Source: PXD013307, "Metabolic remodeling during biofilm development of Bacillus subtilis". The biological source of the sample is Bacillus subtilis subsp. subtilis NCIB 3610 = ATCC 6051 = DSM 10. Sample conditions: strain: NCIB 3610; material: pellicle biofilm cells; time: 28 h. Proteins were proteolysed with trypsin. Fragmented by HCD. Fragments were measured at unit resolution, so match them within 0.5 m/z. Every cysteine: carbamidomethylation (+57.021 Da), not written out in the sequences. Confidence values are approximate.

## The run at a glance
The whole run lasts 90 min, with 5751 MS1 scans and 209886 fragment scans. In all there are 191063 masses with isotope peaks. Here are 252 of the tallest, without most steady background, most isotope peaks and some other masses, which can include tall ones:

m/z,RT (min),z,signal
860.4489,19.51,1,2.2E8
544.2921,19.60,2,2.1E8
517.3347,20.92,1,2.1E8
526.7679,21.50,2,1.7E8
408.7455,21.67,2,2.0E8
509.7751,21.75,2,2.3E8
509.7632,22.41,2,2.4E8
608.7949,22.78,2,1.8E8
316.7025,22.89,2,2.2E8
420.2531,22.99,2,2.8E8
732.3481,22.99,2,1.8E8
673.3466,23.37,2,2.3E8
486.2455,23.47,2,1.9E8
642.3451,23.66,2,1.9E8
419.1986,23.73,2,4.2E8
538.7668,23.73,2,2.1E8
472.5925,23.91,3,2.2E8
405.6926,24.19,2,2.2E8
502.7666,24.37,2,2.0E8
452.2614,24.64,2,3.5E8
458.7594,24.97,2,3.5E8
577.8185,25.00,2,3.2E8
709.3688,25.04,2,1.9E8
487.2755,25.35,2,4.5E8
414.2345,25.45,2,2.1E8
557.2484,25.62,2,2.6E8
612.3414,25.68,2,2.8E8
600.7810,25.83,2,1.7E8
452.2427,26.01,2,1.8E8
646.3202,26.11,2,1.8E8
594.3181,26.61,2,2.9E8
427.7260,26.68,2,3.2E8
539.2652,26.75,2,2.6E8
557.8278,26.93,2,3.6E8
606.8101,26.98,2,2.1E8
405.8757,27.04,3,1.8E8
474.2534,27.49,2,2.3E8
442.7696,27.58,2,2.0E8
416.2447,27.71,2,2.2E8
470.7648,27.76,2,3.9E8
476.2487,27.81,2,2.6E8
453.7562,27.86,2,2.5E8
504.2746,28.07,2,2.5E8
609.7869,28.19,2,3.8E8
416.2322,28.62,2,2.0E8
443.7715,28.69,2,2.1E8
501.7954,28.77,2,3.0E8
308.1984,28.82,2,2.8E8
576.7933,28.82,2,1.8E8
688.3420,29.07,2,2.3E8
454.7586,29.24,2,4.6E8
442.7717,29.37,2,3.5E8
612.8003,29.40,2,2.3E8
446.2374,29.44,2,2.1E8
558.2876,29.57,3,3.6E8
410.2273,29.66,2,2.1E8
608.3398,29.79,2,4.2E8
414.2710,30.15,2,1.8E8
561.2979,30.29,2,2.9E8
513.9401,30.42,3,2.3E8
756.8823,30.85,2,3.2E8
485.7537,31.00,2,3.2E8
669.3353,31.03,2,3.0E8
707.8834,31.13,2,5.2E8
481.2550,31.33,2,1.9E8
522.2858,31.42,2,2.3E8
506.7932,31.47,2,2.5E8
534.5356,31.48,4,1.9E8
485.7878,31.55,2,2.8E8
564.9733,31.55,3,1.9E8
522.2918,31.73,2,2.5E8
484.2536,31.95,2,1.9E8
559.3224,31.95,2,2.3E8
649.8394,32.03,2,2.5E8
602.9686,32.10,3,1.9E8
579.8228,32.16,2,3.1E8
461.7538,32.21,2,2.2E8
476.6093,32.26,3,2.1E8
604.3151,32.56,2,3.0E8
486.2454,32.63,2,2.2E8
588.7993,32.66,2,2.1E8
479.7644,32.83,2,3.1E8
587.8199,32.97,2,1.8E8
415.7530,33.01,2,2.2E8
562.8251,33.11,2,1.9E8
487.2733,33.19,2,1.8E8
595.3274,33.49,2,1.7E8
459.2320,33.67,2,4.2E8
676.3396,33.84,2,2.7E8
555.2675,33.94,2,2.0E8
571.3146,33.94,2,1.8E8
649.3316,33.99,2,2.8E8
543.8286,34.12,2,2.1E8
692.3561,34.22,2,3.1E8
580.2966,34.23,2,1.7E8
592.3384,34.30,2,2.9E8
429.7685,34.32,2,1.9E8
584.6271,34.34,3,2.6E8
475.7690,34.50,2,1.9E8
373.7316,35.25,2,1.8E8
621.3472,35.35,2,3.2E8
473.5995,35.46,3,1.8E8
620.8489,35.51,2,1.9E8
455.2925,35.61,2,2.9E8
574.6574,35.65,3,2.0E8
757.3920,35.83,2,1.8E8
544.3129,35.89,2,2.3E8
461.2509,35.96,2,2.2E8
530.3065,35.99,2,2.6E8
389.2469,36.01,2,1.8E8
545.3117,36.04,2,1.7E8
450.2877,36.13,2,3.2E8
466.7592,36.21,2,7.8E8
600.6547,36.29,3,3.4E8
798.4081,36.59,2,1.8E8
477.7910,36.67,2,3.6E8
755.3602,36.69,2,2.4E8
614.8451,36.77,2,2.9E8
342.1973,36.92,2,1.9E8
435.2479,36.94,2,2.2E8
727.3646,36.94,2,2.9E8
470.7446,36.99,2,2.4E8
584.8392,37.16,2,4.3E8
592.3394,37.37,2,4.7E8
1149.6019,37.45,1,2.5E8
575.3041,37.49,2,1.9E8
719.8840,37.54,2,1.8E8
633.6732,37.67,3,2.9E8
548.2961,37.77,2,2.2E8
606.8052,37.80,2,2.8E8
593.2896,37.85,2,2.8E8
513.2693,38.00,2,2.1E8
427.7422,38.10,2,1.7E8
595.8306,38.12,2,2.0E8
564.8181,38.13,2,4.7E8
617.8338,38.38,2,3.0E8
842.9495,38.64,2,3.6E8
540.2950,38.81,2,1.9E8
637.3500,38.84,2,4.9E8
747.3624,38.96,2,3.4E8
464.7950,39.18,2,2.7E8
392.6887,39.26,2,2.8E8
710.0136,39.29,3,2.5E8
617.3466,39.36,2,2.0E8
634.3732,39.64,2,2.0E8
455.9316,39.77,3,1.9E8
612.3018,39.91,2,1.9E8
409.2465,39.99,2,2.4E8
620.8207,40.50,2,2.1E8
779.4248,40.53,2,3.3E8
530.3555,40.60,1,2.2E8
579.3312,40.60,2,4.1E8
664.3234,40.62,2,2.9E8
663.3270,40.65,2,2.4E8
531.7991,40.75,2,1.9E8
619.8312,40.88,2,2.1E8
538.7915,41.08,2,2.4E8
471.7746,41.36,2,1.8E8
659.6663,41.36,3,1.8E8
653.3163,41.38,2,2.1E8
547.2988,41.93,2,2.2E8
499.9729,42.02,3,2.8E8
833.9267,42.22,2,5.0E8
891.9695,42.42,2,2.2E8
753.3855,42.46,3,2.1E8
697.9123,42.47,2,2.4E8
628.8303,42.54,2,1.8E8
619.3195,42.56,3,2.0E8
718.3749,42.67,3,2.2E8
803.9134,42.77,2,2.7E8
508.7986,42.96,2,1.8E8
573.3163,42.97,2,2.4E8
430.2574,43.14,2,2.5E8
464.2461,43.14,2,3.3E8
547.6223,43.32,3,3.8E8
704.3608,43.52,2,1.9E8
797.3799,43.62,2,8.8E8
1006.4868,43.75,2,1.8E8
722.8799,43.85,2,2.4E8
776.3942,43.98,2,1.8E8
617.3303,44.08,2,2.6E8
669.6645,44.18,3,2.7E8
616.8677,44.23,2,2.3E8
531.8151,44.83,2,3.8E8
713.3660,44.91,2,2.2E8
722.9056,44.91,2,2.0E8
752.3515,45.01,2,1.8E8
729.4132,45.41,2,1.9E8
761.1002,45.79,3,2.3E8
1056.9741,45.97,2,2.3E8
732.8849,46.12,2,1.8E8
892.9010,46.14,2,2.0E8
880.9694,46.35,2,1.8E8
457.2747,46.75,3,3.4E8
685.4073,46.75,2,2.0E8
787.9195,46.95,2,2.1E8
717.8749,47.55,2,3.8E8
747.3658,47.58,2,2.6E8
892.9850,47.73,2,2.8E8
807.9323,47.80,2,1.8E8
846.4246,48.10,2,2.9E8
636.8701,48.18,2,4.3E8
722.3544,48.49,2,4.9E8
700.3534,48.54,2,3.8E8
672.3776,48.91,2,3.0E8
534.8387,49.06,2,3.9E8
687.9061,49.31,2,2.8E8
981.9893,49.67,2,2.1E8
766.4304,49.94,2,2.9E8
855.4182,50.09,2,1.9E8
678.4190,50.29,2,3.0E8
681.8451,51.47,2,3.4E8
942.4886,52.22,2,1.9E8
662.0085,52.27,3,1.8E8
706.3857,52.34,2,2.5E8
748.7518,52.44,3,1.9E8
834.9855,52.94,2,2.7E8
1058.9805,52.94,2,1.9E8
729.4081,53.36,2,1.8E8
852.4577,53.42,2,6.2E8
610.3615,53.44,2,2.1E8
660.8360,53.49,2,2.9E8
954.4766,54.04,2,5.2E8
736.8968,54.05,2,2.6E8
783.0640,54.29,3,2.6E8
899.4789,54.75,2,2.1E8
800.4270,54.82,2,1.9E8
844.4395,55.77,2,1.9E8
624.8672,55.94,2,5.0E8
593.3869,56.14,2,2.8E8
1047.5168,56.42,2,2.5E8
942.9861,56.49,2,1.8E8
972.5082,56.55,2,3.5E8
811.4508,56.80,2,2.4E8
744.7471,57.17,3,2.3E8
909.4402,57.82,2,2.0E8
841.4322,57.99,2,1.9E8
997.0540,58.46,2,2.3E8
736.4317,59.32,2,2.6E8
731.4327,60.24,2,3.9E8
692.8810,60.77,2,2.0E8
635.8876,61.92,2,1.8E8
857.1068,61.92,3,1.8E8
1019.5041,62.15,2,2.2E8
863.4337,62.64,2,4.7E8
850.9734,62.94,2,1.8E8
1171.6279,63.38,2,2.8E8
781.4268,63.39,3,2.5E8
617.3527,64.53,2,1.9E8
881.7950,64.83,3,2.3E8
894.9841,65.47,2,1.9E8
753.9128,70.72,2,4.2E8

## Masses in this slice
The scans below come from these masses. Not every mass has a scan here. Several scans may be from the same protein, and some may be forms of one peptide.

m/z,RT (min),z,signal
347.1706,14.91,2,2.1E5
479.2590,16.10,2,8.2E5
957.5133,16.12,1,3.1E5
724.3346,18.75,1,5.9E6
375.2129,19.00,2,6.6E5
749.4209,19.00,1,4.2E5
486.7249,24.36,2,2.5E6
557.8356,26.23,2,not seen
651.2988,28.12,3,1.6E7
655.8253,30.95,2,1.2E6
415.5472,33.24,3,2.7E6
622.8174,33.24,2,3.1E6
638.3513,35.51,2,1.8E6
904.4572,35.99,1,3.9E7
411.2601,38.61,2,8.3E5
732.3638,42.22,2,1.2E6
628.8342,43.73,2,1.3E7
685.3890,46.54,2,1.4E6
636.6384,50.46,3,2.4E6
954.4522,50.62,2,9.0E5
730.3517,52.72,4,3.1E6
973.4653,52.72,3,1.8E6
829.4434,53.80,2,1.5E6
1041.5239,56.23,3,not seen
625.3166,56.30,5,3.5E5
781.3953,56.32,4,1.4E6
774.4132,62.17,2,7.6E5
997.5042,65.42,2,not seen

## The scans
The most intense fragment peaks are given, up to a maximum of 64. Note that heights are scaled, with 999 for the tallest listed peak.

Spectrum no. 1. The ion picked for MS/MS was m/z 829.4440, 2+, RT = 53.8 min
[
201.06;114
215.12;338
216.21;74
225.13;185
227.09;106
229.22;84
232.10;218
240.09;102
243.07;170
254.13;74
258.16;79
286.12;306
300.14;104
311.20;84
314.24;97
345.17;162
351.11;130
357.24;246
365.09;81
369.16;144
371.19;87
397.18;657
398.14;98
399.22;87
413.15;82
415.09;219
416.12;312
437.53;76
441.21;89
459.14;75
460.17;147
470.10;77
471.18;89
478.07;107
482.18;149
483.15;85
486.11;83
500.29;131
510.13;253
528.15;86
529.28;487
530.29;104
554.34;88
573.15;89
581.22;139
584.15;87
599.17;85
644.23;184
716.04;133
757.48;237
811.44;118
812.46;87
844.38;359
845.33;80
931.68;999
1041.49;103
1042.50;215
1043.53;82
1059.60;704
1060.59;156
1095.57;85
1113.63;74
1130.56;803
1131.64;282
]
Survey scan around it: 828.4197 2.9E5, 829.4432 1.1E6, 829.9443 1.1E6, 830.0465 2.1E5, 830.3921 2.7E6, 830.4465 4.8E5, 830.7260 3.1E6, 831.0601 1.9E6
Interpretation: ELGDLAQSSLDLALGR [0.99]
Peak assignments: {"232.10": "y2 +GR", "345.17": "y3 +L", "416.12": "y4 +A", "529.28": "y5 +L", "644.23": "y6 +D", "757.48": "y7 +L", "844.38": "y8 +S", "931.68": "y9 +S", "1059.60": "y10 +Q", "1130.56": "y11 +A", "243.07": "b2 +EL", "300.14": "b3 +G", "415.09": "b4 +D", "528.15": "b5 +L", "599.17": "b6 +A", "1041.49": "y10-H2O", "1042.50": "y10-NH3", "1113.63": "y11-NH3", "225.13": "b2-H2O", "397.18": "b4-H2O", "510.13": "b5-H2O", "581.22": "b6-H2O", "215.12": "a2", "500.29": "a5", "398.14": "b4-H2O M+1", "530.29": "y5 M+1", "845.33": "y8 M+1", "1043.53": "y10-NH3 M+1", "1060.59": "y10 M+1", "1131.64": "y11 M+1"}

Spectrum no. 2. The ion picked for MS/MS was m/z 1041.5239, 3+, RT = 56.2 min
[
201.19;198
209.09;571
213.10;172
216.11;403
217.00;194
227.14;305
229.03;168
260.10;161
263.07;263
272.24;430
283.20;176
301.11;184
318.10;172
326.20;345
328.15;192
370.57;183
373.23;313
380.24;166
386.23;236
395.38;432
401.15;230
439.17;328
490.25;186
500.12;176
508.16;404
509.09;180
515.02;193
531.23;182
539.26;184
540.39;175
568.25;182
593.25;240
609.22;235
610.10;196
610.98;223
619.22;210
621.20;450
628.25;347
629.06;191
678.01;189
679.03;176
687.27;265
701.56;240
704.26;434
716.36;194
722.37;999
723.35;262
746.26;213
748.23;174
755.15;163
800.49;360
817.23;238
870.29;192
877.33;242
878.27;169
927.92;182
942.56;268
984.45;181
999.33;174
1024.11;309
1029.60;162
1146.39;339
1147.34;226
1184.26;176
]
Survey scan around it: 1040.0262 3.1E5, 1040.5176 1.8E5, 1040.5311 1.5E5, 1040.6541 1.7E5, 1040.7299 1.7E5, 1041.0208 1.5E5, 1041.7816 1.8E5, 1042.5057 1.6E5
Interpretation: HAGELLTPPGKDEMDEFPELVAHTFTIK [0.90]
Peak assignments: {"260.10": "y2 +IK", "609.22": "y5 +TFT", "746.26": "y6 +H", "817.23": "y7 +A", "1029.60": "y9 +LV", "628.25": "y11^2+ +PE", "209.09": "b2 +HA", "621.20": "b6", "722.37": "b7 +T", "704.26": "b7-H2O", "490.25": "y4-H2O or b5-H2O", "508.16": "y4 or b5", "593.25": "a6 or y15^3+", "723.35": "b7 M+1"}

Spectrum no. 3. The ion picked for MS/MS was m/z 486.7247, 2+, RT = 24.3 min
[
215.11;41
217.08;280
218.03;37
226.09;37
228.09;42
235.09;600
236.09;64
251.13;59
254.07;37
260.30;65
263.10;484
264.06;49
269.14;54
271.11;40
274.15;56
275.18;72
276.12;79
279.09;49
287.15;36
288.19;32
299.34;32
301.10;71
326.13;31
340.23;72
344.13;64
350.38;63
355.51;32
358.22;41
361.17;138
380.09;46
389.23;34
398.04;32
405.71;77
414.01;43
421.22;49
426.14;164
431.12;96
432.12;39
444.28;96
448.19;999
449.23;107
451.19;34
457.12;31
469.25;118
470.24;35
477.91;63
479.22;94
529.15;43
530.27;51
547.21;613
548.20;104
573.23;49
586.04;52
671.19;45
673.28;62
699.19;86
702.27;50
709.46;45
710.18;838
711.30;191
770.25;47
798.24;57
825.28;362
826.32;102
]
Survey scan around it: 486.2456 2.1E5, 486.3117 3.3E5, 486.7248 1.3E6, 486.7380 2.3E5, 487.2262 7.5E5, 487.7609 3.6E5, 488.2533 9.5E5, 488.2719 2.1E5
Interpretation: FDYVSGER [0.95]
Peak assignments: {"361.17": "y3 +GER", "448.19": "y4 +S", "547.21": "y5 +V", "710.18": "y6 +Y", "825.28": "y7 +D", "263.10": "b2 +FD", "426.14": "b3 +Y", "798.24": "b7", "287.15": "y2-NH3", "344.13": "y3-NH3", "431.12": "y4-NH3", "530.27": "y5-NH3", "235.09": "a2", "449.23": "y4 M+1", "548.20": "y5 M+1", "711.30": "y6 M+1", "826.32": "y7 M+1"}

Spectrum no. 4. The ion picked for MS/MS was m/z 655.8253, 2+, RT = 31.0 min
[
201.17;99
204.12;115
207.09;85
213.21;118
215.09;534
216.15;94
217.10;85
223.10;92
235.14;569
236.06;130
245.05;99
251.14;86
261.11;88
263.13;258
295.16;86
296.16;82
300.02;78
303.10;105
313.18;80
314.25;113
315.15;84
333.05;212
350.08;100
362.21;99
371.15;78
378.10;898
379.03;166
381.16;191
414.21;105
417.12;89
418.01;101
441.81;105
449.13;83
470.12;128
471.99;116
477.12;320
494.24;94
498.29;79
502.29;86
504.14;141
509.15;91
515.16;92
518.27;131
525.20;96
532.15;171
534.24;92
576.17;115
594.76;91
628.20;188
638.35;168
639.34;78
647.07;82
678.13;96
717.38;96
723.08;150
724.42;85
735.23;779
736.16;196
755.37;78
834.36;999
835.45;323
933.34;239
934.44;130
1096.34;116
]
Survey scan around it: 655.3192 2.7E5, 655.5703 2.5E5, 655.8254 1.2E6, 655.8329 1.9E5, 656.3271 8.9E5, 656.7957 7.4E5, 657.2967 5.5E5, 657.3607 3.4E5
Interpretation: DVYVVGCTNVGK [0.99]
Peak assignments: {"204.12": "y2 +GK", "303.10": "y3 +V", "417.12": "y4 +N", "518.27": "y5 +T", "678.13": "y6 +C", "735.23": "y7 +G", "834.36": "y8 +V", "933.34": "y9 +V", "1096.34": "y10 +Y", "215.09": "b2 +DV", "378.10": "b3 +Y", "477.12": "b4 +V", "576.17": "b5 +V", "350.08": "a3", "449.13": "a4", "379.03": "b3 M+1", "736.16": "y7 M+1", "835.45": "y8 M+1", "934.44": "y9 M+1"}

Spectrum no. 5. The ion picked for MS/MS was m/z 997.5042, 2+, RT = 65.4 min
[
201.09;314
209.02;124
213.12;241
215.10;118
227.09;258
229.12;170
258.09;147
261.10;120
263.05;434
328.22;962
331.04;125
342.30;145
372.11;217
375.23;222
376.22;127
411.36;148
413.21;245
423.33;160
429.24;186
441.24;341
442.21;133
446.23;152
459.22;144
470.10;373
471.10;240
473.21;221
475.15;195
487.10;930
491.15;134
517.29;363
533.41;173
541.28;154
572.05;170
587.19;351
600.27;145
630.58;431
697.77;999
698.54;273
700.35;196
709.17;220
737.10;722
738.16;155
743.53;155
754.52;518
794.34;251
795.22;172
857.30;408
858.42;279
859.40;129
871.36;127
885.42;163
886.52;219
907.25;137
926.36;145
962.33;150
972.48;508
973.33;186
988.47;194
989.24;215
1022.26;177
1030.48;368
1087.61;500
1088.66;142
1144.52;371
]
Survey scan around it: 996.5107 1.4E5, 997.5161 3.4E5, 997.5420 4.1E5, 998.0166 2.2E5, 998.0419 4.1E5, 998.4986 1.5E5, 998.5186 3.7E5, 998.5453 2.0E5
Interpretation: IVDIFDFNGSWINGLQR [0.90]
Peak assignments: {"473.21": "y4", "587.19": "y5 +N", "700.35": "y6 +I", "886.52": "y7 +W", "487.10": "y8^2+ +S", "1030.48": "y9 +G", "1144.52": "y10 +N", "213.12": "b2 +IV", "328.22": "b3 +D", "441.24": "b4 +I", "413.21": "a4", "988.47": "precursor-H2O^2+", "442.21": "b4 M+1"}

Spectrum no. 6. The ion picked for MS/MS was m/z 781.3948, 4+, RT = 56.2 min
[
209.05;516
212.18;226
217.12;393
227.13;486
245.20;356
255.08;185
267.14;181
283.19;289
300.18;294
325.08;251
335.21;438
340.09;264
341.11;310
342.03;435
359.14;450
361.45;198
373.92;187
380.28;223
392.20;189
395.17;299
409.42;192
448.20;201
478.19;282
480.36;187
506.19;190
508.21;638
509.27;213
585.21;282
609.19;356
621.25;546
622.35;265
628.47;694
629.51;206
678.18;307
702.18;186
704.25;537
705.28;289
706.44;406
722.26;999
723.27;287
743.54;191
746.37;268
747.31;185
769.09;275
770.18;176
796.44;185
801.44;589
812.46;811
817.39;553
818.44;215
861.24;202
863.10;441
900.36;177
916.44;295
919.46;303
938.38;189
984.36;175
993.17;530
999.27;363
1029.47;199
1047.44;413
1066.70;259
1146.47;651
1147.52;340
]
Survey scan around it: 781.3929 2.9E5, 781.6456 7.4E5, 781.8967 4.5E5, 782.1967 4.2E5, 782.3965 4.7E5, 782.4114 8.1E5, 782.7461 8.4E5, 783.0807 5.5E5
Same neutral mass as scan 2, at another charge and at about the same time. Shared peaks include scan 2's b2, b6, b7, y5, y6, y7, y9 and y11^2+.
Interpretation: HAGELLTPPGKDEMDEFPELVAHTFTIK [0.99]
Peak assignments: {"609.19": "y5", "746.37": "y6 +H", "373.92": "y6^2+", "817.39": "y7 +A", "1029.47": "y9 +LV", "628.47": "y11^2+ +PE", "209.05": "b2 +HA", "395.17": "b4 +GE", "621.25": "b6 +LL", "722.26": "b7 +T", "796.44": "b15^2+", "861.24": "b16^2+ +E", "1047.44": "b19^2+ +FPE", "255.08": "b5^2+ or y4^2+", "508.21": "y4 or b5", "916.44": "y8 or b9", "622.35": "b6 M+1", "723.27": "b7 M+1", "818.44": "y7 M+1"}

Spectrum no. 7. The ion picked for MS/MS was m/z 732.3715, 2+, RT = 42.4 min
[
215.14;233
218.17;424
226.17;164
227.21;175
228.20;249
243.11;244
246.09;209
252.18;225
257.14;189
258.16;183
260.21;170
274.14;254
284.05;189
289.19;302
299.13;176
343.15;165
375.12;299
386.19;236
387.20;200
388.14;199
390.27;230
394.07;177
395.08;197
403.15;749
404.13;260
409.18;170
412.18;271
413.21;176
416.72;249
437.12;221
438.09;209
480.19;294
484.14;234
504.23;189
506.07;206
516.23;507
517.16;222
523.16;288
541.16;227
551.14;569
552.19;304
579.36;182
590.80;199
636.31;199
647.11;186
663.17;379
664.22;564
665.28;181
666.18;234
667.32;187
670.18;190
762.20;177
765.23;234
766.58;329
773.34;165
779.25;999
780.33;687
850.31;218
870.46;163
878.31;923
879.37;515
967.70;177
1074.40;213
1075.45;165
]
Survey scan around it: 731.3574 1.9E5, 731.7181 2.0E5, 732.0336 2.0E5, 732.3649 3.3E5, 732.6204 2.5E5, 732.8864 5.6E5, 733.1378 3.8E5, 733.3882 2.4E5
Interpretation: not identified

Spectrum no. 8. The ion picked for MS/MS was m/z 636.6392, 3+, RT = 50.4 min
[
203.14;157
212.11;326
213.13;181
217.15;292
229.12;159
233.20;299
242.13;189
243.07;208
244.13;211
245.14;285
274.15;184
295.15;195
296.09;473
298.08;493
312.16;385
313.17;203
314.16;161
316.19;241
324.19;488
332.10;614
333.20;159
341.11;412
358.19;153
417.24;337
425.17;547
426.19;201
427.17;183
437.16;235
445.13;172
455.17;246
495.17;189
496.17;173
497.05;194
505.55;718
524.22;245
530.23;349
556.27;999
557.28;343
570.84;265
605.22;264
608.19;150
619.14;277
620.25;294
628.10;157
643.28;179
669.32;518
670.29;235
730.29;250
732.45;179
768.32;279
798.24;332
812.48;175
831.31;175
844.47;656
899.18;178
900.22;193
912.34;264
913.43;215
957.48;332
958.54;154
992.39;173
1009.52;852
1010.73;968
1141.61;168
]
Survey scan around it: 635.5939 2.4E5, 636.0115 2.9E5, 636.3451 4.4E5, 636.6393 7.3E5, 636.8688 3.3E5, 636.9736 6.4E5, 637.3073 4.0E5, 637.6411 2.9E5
Interpretation: SPFICYMPNELMIHR [0.99]
Peak assignments: {"312.16": "y2 +HR", "425.17": "y3 +I", "556.27": "y4 +M", "669.32": "y5 +L", "798.24": "y6 +E", "912.34": "y7 +N", "1009.52": "y8 +P", "505.55": "y8^2+", "570.84": "y9^2+ +M", "732.45": "y11^2+ +CY", "332.10": "b3 +SPF", "445.13": "b4 +I", "605.22": "b5 +C", "768.32": "b6 +Y", "620.25": "b10^2+", "295.15": "y2-NH3", "643.28": "y10-H2O^2+", "426.19": "y3 M+1", "557.28": "y4 M+1", "670.29": "y5 M+1"}

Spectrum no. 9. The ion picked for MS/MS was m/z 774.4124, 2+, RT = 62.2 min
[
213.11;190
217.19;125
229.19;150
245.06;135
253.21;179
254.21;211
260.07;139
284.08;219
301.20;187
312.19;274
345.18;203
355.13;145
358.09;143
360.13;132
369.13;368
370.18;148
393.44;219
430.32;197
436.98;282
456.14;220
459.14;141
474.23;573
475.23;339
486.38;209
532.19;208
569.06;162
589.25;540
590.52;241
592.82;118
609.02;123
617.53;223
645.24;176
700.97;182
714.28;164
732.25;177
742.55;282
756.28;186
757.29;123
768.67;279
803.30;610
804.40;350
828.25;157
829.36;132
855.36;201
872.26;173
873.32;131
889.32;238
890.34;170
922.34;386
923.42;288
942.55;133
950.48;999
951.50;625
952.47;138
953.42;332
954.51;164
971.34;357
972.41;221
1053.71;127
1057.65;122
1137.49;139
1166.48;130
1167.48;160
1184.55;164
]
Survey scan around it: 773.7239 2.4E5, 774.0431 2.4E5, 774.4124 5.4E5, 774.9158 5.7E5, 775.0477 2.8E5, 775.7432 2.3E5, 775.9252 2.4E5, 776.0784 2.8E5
Interpretation: FPDMDSIGAAIGILK [0.90]
Peak assignments: {"260.07": "y2 +LK", "430.32": "y4 +GI", "742.55": "y8", "942.55": "y10 +SI", "1057.65": "y11 +D", "700.97": "y14^2+ +PDM", "245.06": "b2 +FP", "360.13": "b3 +D", "217.19": "a2"}

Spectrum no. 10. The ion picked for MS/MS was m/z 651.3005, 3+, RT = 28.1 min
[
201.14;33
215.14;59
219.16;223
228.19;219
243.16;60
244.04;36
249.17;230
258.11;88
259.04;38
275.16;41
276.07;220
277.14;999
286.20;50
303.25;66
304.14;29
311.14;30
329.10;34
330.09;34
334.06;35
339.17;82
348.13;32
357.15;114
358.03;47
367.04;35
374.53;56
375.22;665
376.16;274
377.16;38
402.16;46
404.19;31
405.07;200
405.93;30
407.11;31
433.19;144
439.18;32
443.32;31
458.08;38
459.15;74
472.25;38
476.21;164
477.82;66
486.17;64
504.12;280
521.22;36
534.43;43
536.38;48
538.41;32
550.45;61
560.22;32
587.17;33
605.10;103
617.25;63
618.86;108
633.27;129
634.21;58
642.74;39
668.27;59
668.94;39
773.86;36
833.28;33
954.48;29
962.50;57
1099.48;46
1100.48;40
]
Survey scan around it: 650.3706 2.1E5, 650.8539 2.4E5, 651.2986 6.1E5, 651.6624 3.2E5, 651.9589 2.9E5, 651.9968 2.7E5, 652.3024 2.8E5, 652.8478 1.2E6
Interpretation: ANGIEETYITGDAPDEEK [0.35]; else none of these [0.65]
Peak assignments: {"276.07": "y2 +EK", "405.07": "y3 +E", "617.25": "y5 +PD", "243.16": "b3 +ANG", "633.27": "b12^2+", "668.27": "b13^2+ +A", "258.11": "y2-H2O", "339.17": "b4-NH3", "215.14": "a3", "405.93": "y3 M+1"}

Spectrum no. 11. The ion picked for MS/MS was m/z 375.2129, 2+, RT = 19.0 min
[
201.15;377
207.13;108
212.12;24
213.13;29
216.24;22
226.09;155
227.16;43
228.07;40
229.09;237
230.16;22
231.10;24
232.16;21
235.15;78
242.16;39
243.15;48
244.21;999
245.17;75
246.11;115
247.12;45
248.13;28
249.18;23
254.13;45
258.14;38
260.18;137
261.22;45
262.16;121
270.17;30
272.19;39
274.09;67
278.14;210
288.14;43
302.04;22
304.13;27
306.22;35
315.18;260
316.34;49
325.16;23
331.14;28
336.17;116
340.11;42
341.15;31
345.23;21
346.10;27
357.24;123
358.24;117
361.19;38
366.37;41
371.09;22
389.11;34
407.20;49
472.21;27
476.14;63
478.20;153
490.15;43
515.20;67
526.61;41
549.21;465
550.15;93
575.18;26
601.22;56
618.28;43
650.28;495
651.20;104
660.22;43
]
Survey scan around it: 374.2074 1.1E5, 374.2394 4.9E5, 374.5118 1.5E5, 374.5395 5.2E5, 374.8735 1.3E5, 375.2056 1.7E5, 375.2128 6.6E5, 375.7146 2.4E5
Interpretation: VTAYAPK [0.99]
Peak assignments: {"315.18": "y3 +APK", "478.20": "y4 +Y", "549.21": "y5 +A", "650.28": "y6 +T", "201.15": "b2 +VT", "272.19": "b3 +A", "226.09": "y2-H2O", "254.13": "b3-H2O", "244.21": "y2 or a3", "550.15": "y5 M+1", "651.20": "y6 M+1"}

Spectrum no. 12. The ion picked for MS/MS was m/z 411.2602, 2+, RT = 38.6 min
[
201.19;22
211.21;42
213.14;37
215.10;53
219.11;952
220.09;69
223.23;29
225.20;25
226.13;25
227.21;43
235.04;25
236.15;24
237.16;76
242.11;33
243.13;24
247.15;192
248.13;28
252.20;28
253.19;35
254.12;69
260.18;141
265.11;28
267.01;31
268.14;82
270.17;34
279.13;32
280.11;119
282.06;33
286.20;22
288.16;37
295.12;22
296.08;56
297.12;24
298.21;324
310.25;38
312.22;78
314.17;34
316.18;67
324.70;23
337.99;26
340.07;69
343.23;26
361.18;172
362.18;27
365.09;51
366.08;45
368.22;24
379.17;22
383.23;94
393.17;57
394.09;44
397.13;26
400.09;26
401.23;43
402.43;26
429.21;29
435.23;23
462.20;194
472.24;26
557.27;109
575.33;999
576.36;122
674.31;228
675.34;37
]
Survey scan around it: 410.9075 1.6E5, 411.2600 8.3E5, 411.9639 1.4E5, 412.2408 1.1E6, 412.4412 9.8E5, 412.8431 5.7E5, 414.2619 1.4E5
Interpretation: FVLTTLK [0.99]
Peak assignments: {"260.18": "y2 +LK", "361.18": "y3 +T", "462.20": "y4 +T", "575.33": "y5 +L", "674.31": "y6 +V", "247.15": "b2 +FV", "242.11": "y2-H2O", "557.27": "y5-H2O", "219.11": "a2", "362.18": "y3 M+1", "576.36": "y5 M+1"}

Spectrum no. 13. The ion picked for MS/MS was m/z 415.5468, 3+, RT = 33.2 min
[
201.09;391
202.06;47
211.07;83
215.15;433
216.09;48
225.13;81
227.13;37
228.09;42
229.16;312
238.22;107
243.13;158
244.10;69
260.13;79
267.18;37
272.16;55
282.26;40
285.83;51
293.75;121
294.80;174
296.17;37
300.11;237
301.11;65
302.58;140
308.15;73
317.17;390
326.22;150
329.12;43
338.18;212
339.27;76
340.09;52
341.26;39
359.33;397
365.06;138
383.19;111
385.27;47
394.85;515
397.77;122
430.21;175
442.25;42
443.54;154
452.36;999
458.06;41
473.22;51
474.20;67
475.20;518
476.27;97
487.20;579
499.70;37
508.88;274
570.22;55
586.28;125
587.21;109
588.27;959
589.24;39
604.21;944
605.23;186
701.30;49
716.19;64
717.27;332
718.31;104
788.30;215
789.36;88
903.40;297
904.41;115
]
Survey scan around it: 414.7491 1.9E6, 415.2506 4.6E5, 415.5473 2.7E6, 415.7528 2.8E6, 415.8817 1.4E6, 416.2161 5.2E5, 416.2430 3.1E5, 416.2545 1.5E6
Interpretation: EVIDAIEHYR [0.99]
Peak assignments: {"338.18": "y2 +YR", "475.20": "y3 +H", "238.22": "y3^2+", "604.21": "y4 +E", "302.58": "y4^2+", "717.27": "y5 +I", "359.33": "y5^2+", "788.30": "y6 +A", "394.85": "y6^2+", "903.40": "y7 +D", "452.36": "y7^2+", "508.88": "y8^2+ +I", "229.16": "b2 +EV", "586.28": "y4-H2O", "211.07": "b2-H2O", "201.09": "a2", "476.27": "y3 M+1", "605.23": "y4 M+1", "718.31": "y5 M+1", "789.36": "y6 M+1", "904.41": "y7 M+1"}

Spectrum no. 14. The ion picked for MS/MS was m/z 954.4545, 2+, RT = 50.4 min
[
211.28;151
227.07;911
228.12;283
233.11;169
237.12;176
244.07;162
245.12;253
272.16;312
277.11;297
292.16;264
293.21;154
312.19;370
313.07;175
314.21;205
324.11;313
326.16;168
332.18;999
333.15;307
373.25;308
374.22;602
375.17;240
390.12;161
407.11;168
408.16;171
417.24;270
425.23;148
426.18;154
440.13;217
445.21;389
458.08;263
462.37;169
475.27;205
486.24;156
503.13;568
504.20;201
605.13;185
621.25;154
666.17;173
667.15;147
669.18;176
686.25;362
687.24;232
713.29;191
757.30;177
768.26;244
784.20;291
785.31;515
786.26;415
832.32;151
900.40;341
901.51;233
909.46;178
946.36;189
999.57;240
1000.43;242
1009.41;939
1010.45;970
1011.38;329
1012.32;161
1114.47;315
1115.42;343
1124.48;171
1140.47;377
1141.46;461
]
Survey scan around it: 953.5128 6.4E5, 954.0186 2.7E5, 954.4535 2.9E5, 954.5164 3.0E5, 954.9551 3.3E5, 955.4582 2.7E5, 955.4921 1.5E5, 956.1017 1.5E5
The same neutral mass as scan 8, at another charge and at about the same time. Recurring here: scan 8's b3, b4, b5, b6, y2, y3 and y8.
Interpretation: SPFICYMPNELMIHR [0.99]
Peak assignments: {"312.19": "y2 +HR", "425.23": "y3 +I", "1009.41": "y8", "1140.47": "y9 +M", "332.18": "b3 +SPF", "445.21": "b4 +I", "605.13": "b5 +C", "768.26": "b6 +Y", "408.16": "y3-NH3", "314.21": "b3-H2O", "417.24": "a4"}

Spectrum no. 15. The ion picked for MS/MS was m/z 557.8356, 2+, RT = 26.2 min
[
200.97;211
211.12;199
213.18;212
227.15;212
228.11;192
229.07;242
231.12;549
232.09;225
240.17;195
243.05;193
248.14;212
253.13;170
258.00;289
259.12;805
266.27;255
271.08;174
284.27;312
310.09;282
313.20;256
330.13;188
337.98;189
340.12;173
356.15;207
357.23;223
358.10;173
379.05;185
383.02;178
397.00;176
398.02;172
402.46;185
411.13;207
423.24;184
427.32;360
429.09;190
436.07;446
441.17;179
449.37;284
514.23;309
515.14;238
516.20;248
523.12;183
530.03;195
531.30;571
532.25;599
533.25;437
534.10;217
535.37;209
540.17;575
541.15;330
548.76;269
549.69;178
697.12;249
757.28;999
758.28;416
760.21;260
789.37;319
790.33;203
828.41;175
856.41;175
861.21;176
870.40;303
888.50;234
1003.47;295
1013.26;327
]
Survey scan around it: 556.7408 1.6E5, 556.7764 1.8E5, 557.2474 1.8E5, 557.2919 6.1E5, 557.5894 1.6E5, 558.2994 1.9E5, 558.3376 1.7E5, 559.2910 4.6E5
Interpretation: LIQHTVLYK [0.90]
Peak assignments: {"310.09": "y2 +YK", "423.24": "y3 +L", "888.50": "y7", "227.15": "b2 +LI", "548.76": "precursor-H2O^2+"}

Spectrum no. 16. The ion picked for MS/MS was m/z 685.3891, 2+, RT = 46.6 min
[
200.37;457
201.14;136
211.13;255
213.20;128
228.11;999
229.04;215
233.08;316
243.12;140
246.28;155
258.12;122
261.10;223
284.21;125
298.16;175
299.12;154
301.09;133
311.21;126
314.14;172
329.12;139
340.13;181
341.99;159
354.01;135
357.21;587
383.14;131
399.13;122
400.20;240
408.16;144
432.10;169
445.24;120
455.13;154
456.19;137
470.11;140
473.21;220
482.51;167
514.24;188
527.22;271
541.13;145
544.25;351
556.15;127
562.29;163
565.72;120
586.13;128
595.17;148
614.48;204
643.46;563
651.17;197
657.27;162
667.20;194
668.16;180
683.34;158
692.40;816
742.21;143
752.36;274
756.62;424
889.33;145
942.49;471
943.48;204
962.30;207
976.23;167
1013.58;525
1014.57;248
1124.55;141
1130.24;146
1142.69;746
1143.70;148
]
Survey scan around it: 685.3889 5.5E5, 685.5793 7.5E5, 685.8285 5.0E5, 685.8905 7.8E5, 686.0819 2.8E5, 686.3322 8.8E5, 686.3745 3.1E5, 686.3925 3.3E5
Interpretation: NLEAGEIVAQVVK [0.99]
Peak assignments: {"246.28": "y2 +VK", "473.21": "y4 +QV", "544.25": "y5 +A", "643.46": "y6 +V", "756.62": "y7 +I", "942.49": "y9 +GE", "1013.58": "y10 +A", "1142.69": "y11 +E", "228.11": "b2 +NL", "357.21": "b3 +E", "614.48": "b6 +AGE", "1124.55": "b11", "211.13": "b2-NH3", "340.13": "b3-NH3", "200.37": "a2", "329.12": "a3", "400.20": "a4", "943.48": "y9 M+1", "1014.57": "y10 M+1", "1143.70": "y11 M+1"}

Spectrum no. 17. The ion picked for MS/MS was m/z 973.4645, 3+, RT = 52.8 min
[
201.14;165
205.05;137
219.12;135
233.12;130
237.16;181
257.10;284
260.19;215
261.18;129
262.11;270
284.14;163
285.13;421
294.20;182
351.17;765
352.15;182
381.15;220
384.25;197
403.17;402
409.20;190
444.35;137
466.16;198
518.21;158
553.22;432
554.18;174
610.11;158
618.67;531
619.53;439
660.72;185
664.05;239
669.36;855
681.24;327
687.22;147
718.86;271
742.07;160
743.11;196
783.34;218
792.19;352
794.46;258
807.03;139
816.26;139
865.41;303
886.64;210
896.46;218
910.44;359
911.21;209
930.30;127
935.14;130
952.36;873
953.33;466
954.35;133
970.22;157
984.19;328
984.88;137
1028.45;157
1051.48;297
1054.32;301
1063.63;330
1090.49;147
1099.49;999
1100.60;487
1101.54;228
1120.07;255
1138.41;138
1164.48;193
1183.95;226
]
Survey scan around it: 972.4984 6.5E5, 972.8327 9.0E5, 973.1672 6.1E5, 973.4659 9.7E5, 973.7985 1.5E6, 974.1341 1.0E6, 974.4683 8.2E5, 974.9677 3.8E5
Interpretation: GFGFIERENGDDVFVHFSAIQSDGFK [0.99]
Peak assignments: {"294.20": "y2 +FK", "351.17": "y3 +G", "466.16": "y4 +D", "553.22": "y5 +S", "681.24": "y6 +Q", "794.46": "y7 +I", "865.41": "y8 +A", "952.36": "y9 +S", "1099.49": "y10 +F", "742.07": "y13^2+ +FVH", "935.14": "y17^2+", "886.64": "y23^3+", "205.05": "b2 +GF", "262.11": "b3 +G", "409.20": "b4 +F", "669.36": "b12^2+", "718.86": "b13^2+ +V", "792.19": "b14^2+ +F", "910.44": "b16^2+ +VH", "984.19": "b17^2+ +F", "1090.49": "b10-NH3", "381.15": "a4", "352.15": "y3 M+1", "953.33": "y9 M+1", "1100.60": "y10 M+1"}

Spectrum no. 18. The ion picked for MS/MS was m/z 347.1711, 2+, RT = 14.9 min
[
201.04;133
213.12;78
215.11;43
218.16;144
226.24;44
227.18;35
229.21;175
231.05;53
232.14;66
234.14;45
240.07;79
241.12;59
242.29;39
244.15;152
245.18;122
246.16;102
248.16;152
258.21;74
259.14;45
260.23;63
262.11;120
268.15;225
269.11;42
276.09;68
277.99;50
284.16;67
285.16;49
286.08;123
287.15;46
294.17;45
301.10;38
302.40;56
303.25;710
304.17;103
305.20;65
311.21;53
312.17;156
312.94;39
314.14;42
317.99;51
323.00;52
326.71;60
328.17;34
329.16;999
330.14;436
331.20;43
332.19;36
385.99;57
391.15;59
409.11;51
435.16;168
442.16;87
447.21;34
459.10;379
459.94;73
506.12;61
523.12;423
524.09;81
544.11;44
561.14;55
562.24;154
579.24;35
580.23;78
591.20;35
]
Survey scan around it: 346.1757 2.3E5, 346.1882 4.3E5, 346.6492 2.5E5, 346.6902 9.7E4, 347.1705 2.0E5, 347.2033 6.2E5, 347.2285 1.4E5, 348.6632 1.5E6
Interpretation: unidentified

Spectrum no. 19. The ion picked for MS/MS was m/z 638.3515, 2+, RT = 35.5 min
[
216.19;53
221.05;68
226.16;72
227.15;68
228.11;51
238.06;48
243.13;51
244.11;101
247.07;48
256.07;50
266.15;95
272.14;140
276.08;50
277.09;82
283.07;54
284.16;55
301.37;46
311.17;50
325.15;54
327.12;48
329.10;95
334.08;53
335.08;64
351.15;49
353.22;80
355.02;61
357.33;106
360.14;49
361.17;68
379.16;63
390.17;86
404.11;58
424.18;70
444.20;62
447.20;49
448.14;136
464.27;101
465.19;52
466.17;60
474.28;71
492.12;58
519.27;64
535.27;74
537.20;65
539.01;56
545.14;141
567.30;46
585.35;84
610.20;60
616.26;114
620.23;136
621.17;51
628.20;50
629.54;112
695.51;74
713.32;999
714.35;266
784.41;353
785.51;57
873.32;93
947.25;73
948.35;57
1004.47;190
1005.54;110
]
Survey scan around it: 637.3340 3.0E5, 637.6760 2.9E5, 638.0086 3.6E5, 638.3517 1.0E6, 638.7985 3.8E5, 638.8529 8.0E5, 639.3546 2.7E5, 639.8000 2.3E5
Interpretation: TGLGYAPPASLTK [0.99]
Peak assignments: {"361.17": "y3 +LTK", "448.14": "y4 +S", "519.27": "y5 +A", "616.26": "y6 +P", "713.32": "y7 +P", "357.33": "y7^2+", "784.41": "y8 +A", "1004.47": "y10 +GY", "272.14": "b3 +TGL", "329.10": "b4 +G", "492.12": "b5 +Y", "311.17": "b4-H2O", "545.14": "b6-H2O", "244.11": "a3", "464.27": "a5", "629.54": "precursor-H2O^2+", "714.35": "y7 M+1", "785.51": "y8 M+1", "1005.54": "y10 M+1"}

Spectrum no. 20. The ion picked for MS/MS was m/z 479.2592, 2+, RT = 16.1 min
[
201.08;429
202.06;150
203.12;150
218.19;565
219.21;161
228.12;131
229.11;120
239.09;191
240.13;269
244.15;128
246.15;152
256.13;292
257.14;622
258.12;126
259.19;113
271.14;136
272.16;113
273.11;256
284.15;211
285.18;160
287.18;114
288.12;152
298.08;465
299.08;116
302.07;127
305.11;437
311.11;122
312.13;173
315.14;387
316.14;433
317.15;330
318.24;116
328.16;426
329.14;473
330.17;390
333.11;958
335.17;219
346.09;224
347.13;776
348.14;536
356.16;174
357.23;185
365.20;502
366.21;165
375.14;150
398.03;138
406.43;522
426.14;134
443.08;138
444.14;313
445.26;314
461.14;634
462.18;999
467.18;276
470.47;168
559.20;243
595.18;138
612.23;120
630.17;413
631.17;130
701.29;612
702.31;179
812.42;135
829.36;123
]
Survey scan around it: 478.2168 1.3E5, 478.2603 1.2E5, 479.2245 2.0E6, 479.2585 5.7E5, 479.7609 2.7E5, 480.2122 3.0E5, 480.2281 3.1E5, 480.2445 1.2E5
Interpretation: GAQAANVQKA [0.99]
Peak assignments: {"218.19": "y2 +KA", "346.09": "y3 +Q", "445.26": "y4 +V", "559.20": "y5 +N", "630.17": "y6 +A", "316.14": "y6^2+", "701.29": "y7 +A", "829.36": "y8 +Q", "257.14": "b3 +GAQ", "328.16": "b4 +A", "612.23": "b7 +ANV", "812.42": "y8-NH3", "239.09": "b3-H2O", "240.13": "b3-NH3", "311.11": "b4-NH3", "470.47": "precursor-H2O^2+", "631.17": "y6 M+1", "702.31": "y7 M+1"}

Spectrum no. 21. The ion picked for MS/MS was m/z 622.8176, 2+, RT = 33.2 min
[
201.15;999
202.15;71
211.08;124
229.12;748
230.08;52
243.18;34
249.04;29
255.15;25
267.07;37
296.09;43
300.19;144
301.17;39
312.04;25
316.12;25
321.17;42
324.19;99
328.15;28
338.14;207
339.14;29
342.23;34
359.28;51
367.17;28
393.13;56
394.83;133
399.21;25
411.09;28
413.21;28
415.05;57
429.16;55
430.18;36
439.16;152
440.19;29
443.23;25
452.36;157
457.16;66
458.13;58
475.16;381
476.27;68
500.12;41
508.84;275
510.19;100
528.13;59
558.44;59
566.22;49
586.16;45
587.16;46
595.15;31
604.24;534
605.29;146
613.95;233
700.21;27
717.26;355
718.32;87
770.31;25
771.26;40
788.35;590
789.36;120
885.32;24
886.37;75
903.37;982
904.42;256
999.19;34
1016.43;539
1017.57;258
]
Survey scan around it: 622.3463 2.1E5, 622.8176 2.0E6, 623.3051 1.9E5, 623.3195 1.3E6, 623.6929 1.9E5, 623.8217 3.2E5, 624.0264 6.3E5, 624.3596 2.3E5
The same neutral mass as scan 13, at another charge and at about the same time. Recurring here: scan 13's y4, y5, y5^2+, y6, y6^2+, y7, y7^2+ and y8^2+.
Interpretation: EVIDAIEHYR [0.99]
Peak assignments: {"338.14": "y2 +YR", "475.16": "y3 +H", "604.24": "y4 +E", "717.26": "y5 +I", "359.28": "y5^2+", "788.35": "y6 +A", "394.83": "y6^2+", "903.37": "y7 +D", "452.36": "y7^2+", "1016.43": "y8 +I", "508.84": "y8^2+", "229.12": "b2 +EV", "342.23": "b3 +I", "528.13": "b5 +DA", "586.16": "y4-H2O", "587.16": "y4-NH3", "700.21": "y5-NH3", "771.26": "y6-NH3", "885.32": "y7-H2O", "886.37": "y7-NH3", "211.08": "b2-H2O", "324.19": "b3-H2O", "439.16": "b4-H2O", "510.19": "b5-H2O", "201.15": "a2", "429.16": "a4", "613.95": "precursor-H2O^2+", "476.27": "y3 M+1", "605.29": "y4 M+1", "718.32": "y5 M+1", "789.36": "y6 M+1", "904.42": "y7 M+1", "1017.57": "y8 M+1"}

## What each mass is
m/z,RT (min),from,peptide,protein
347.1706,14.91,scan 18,unknown,-
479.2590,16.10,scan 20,GAQAANVQKA,cspC
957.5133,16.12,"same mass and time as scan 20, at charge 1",GAQAANVQKA,cspC
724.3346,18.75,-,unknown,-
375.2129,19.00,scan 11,VTAYAPK,yqeH
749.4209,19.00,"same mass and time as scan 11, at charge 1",VTAYAPK,yqeH
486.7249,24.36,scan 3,FDYVSGER,yqeH
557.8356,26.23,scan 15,LIQHTVLYK,gdpP
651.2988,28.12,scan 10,ANGIEETYITGDAPDEEK (only a guess),"uxaC, if the peptide is right"
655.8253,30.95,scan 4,DVYVVGCTNVGK,yqeH
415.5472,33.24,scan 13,EVIDAIEHYR,yqeH
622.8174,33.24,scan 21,EVIDAIEHYR,yqeH
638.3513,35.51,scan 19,TGLGYAPPASLTK,yqeH
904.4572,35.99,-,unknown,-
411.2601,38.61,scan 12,FVLTTLK,rlmN
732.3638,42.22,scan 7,unknown,-
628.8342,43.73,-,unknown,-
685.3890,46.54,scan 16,NLEAGEIVAQVVK,rlmN
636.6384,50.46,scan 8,SPFICYMPNELMIHR,yqeH
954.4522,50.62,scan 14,SPFICYMPNELMIHR,yqeH
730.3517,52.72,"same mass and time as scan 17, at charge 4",GFGFIERENGDDVFVHFSAIQSDGFK,cspC
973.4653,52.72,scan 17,GFGFIERENGDDVFVHFSAIQSDGFK,cspC
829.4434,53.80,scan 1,ELGDLAQSSLDLALGR,gdpP
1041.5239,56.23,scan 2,HAGELLTPPGKDEMDEFPELVAHTFTIK,yqeH
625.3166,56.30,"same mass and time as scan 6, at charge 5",HAGELLTPPGKDEMDEFPELVAHTFTIK,yqeH
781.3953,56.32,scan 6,HAGELLTPPGKDEMDEFPELVAHTFTIK,yqeH
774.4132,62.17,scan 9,FPDMDSIGAAIGILK,gdpP
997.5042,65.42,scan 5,IVDIFDFNGSWINGLQR,yqeH

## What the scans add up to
- Scans 1, 9 and 15: 3 peptides of Cyclic-di-AMP phosphodiesterase GdpP (gdpP, P37484). These scans cover residues 276-291, 347-361 and 545-553 of its 659 residues.
- Scans 2, 3, 4, 5, 6, 8, 11, 13, 14, 19 and 21: 8 peptides of Uncharacterized protein YqeH (yqeH, P54453). These scans cover residues 19-31, 75-91, 148-157, 161-172, 264-286, 299-326 and 349-355 of its 366 residues.
- Scans 12 and 16: 2 peptides of Probable dual-specificity RNA methyltransferase RlmN (rlmN, O34617). These scans cover residues 75-81 and 143-155 of its 363 residues.
- Scans 17 and 20: 2 peptides of Cold shock protein CspC (cspC, P39158). These scans cover residues 14-39 and 57-66 of its 66 residues.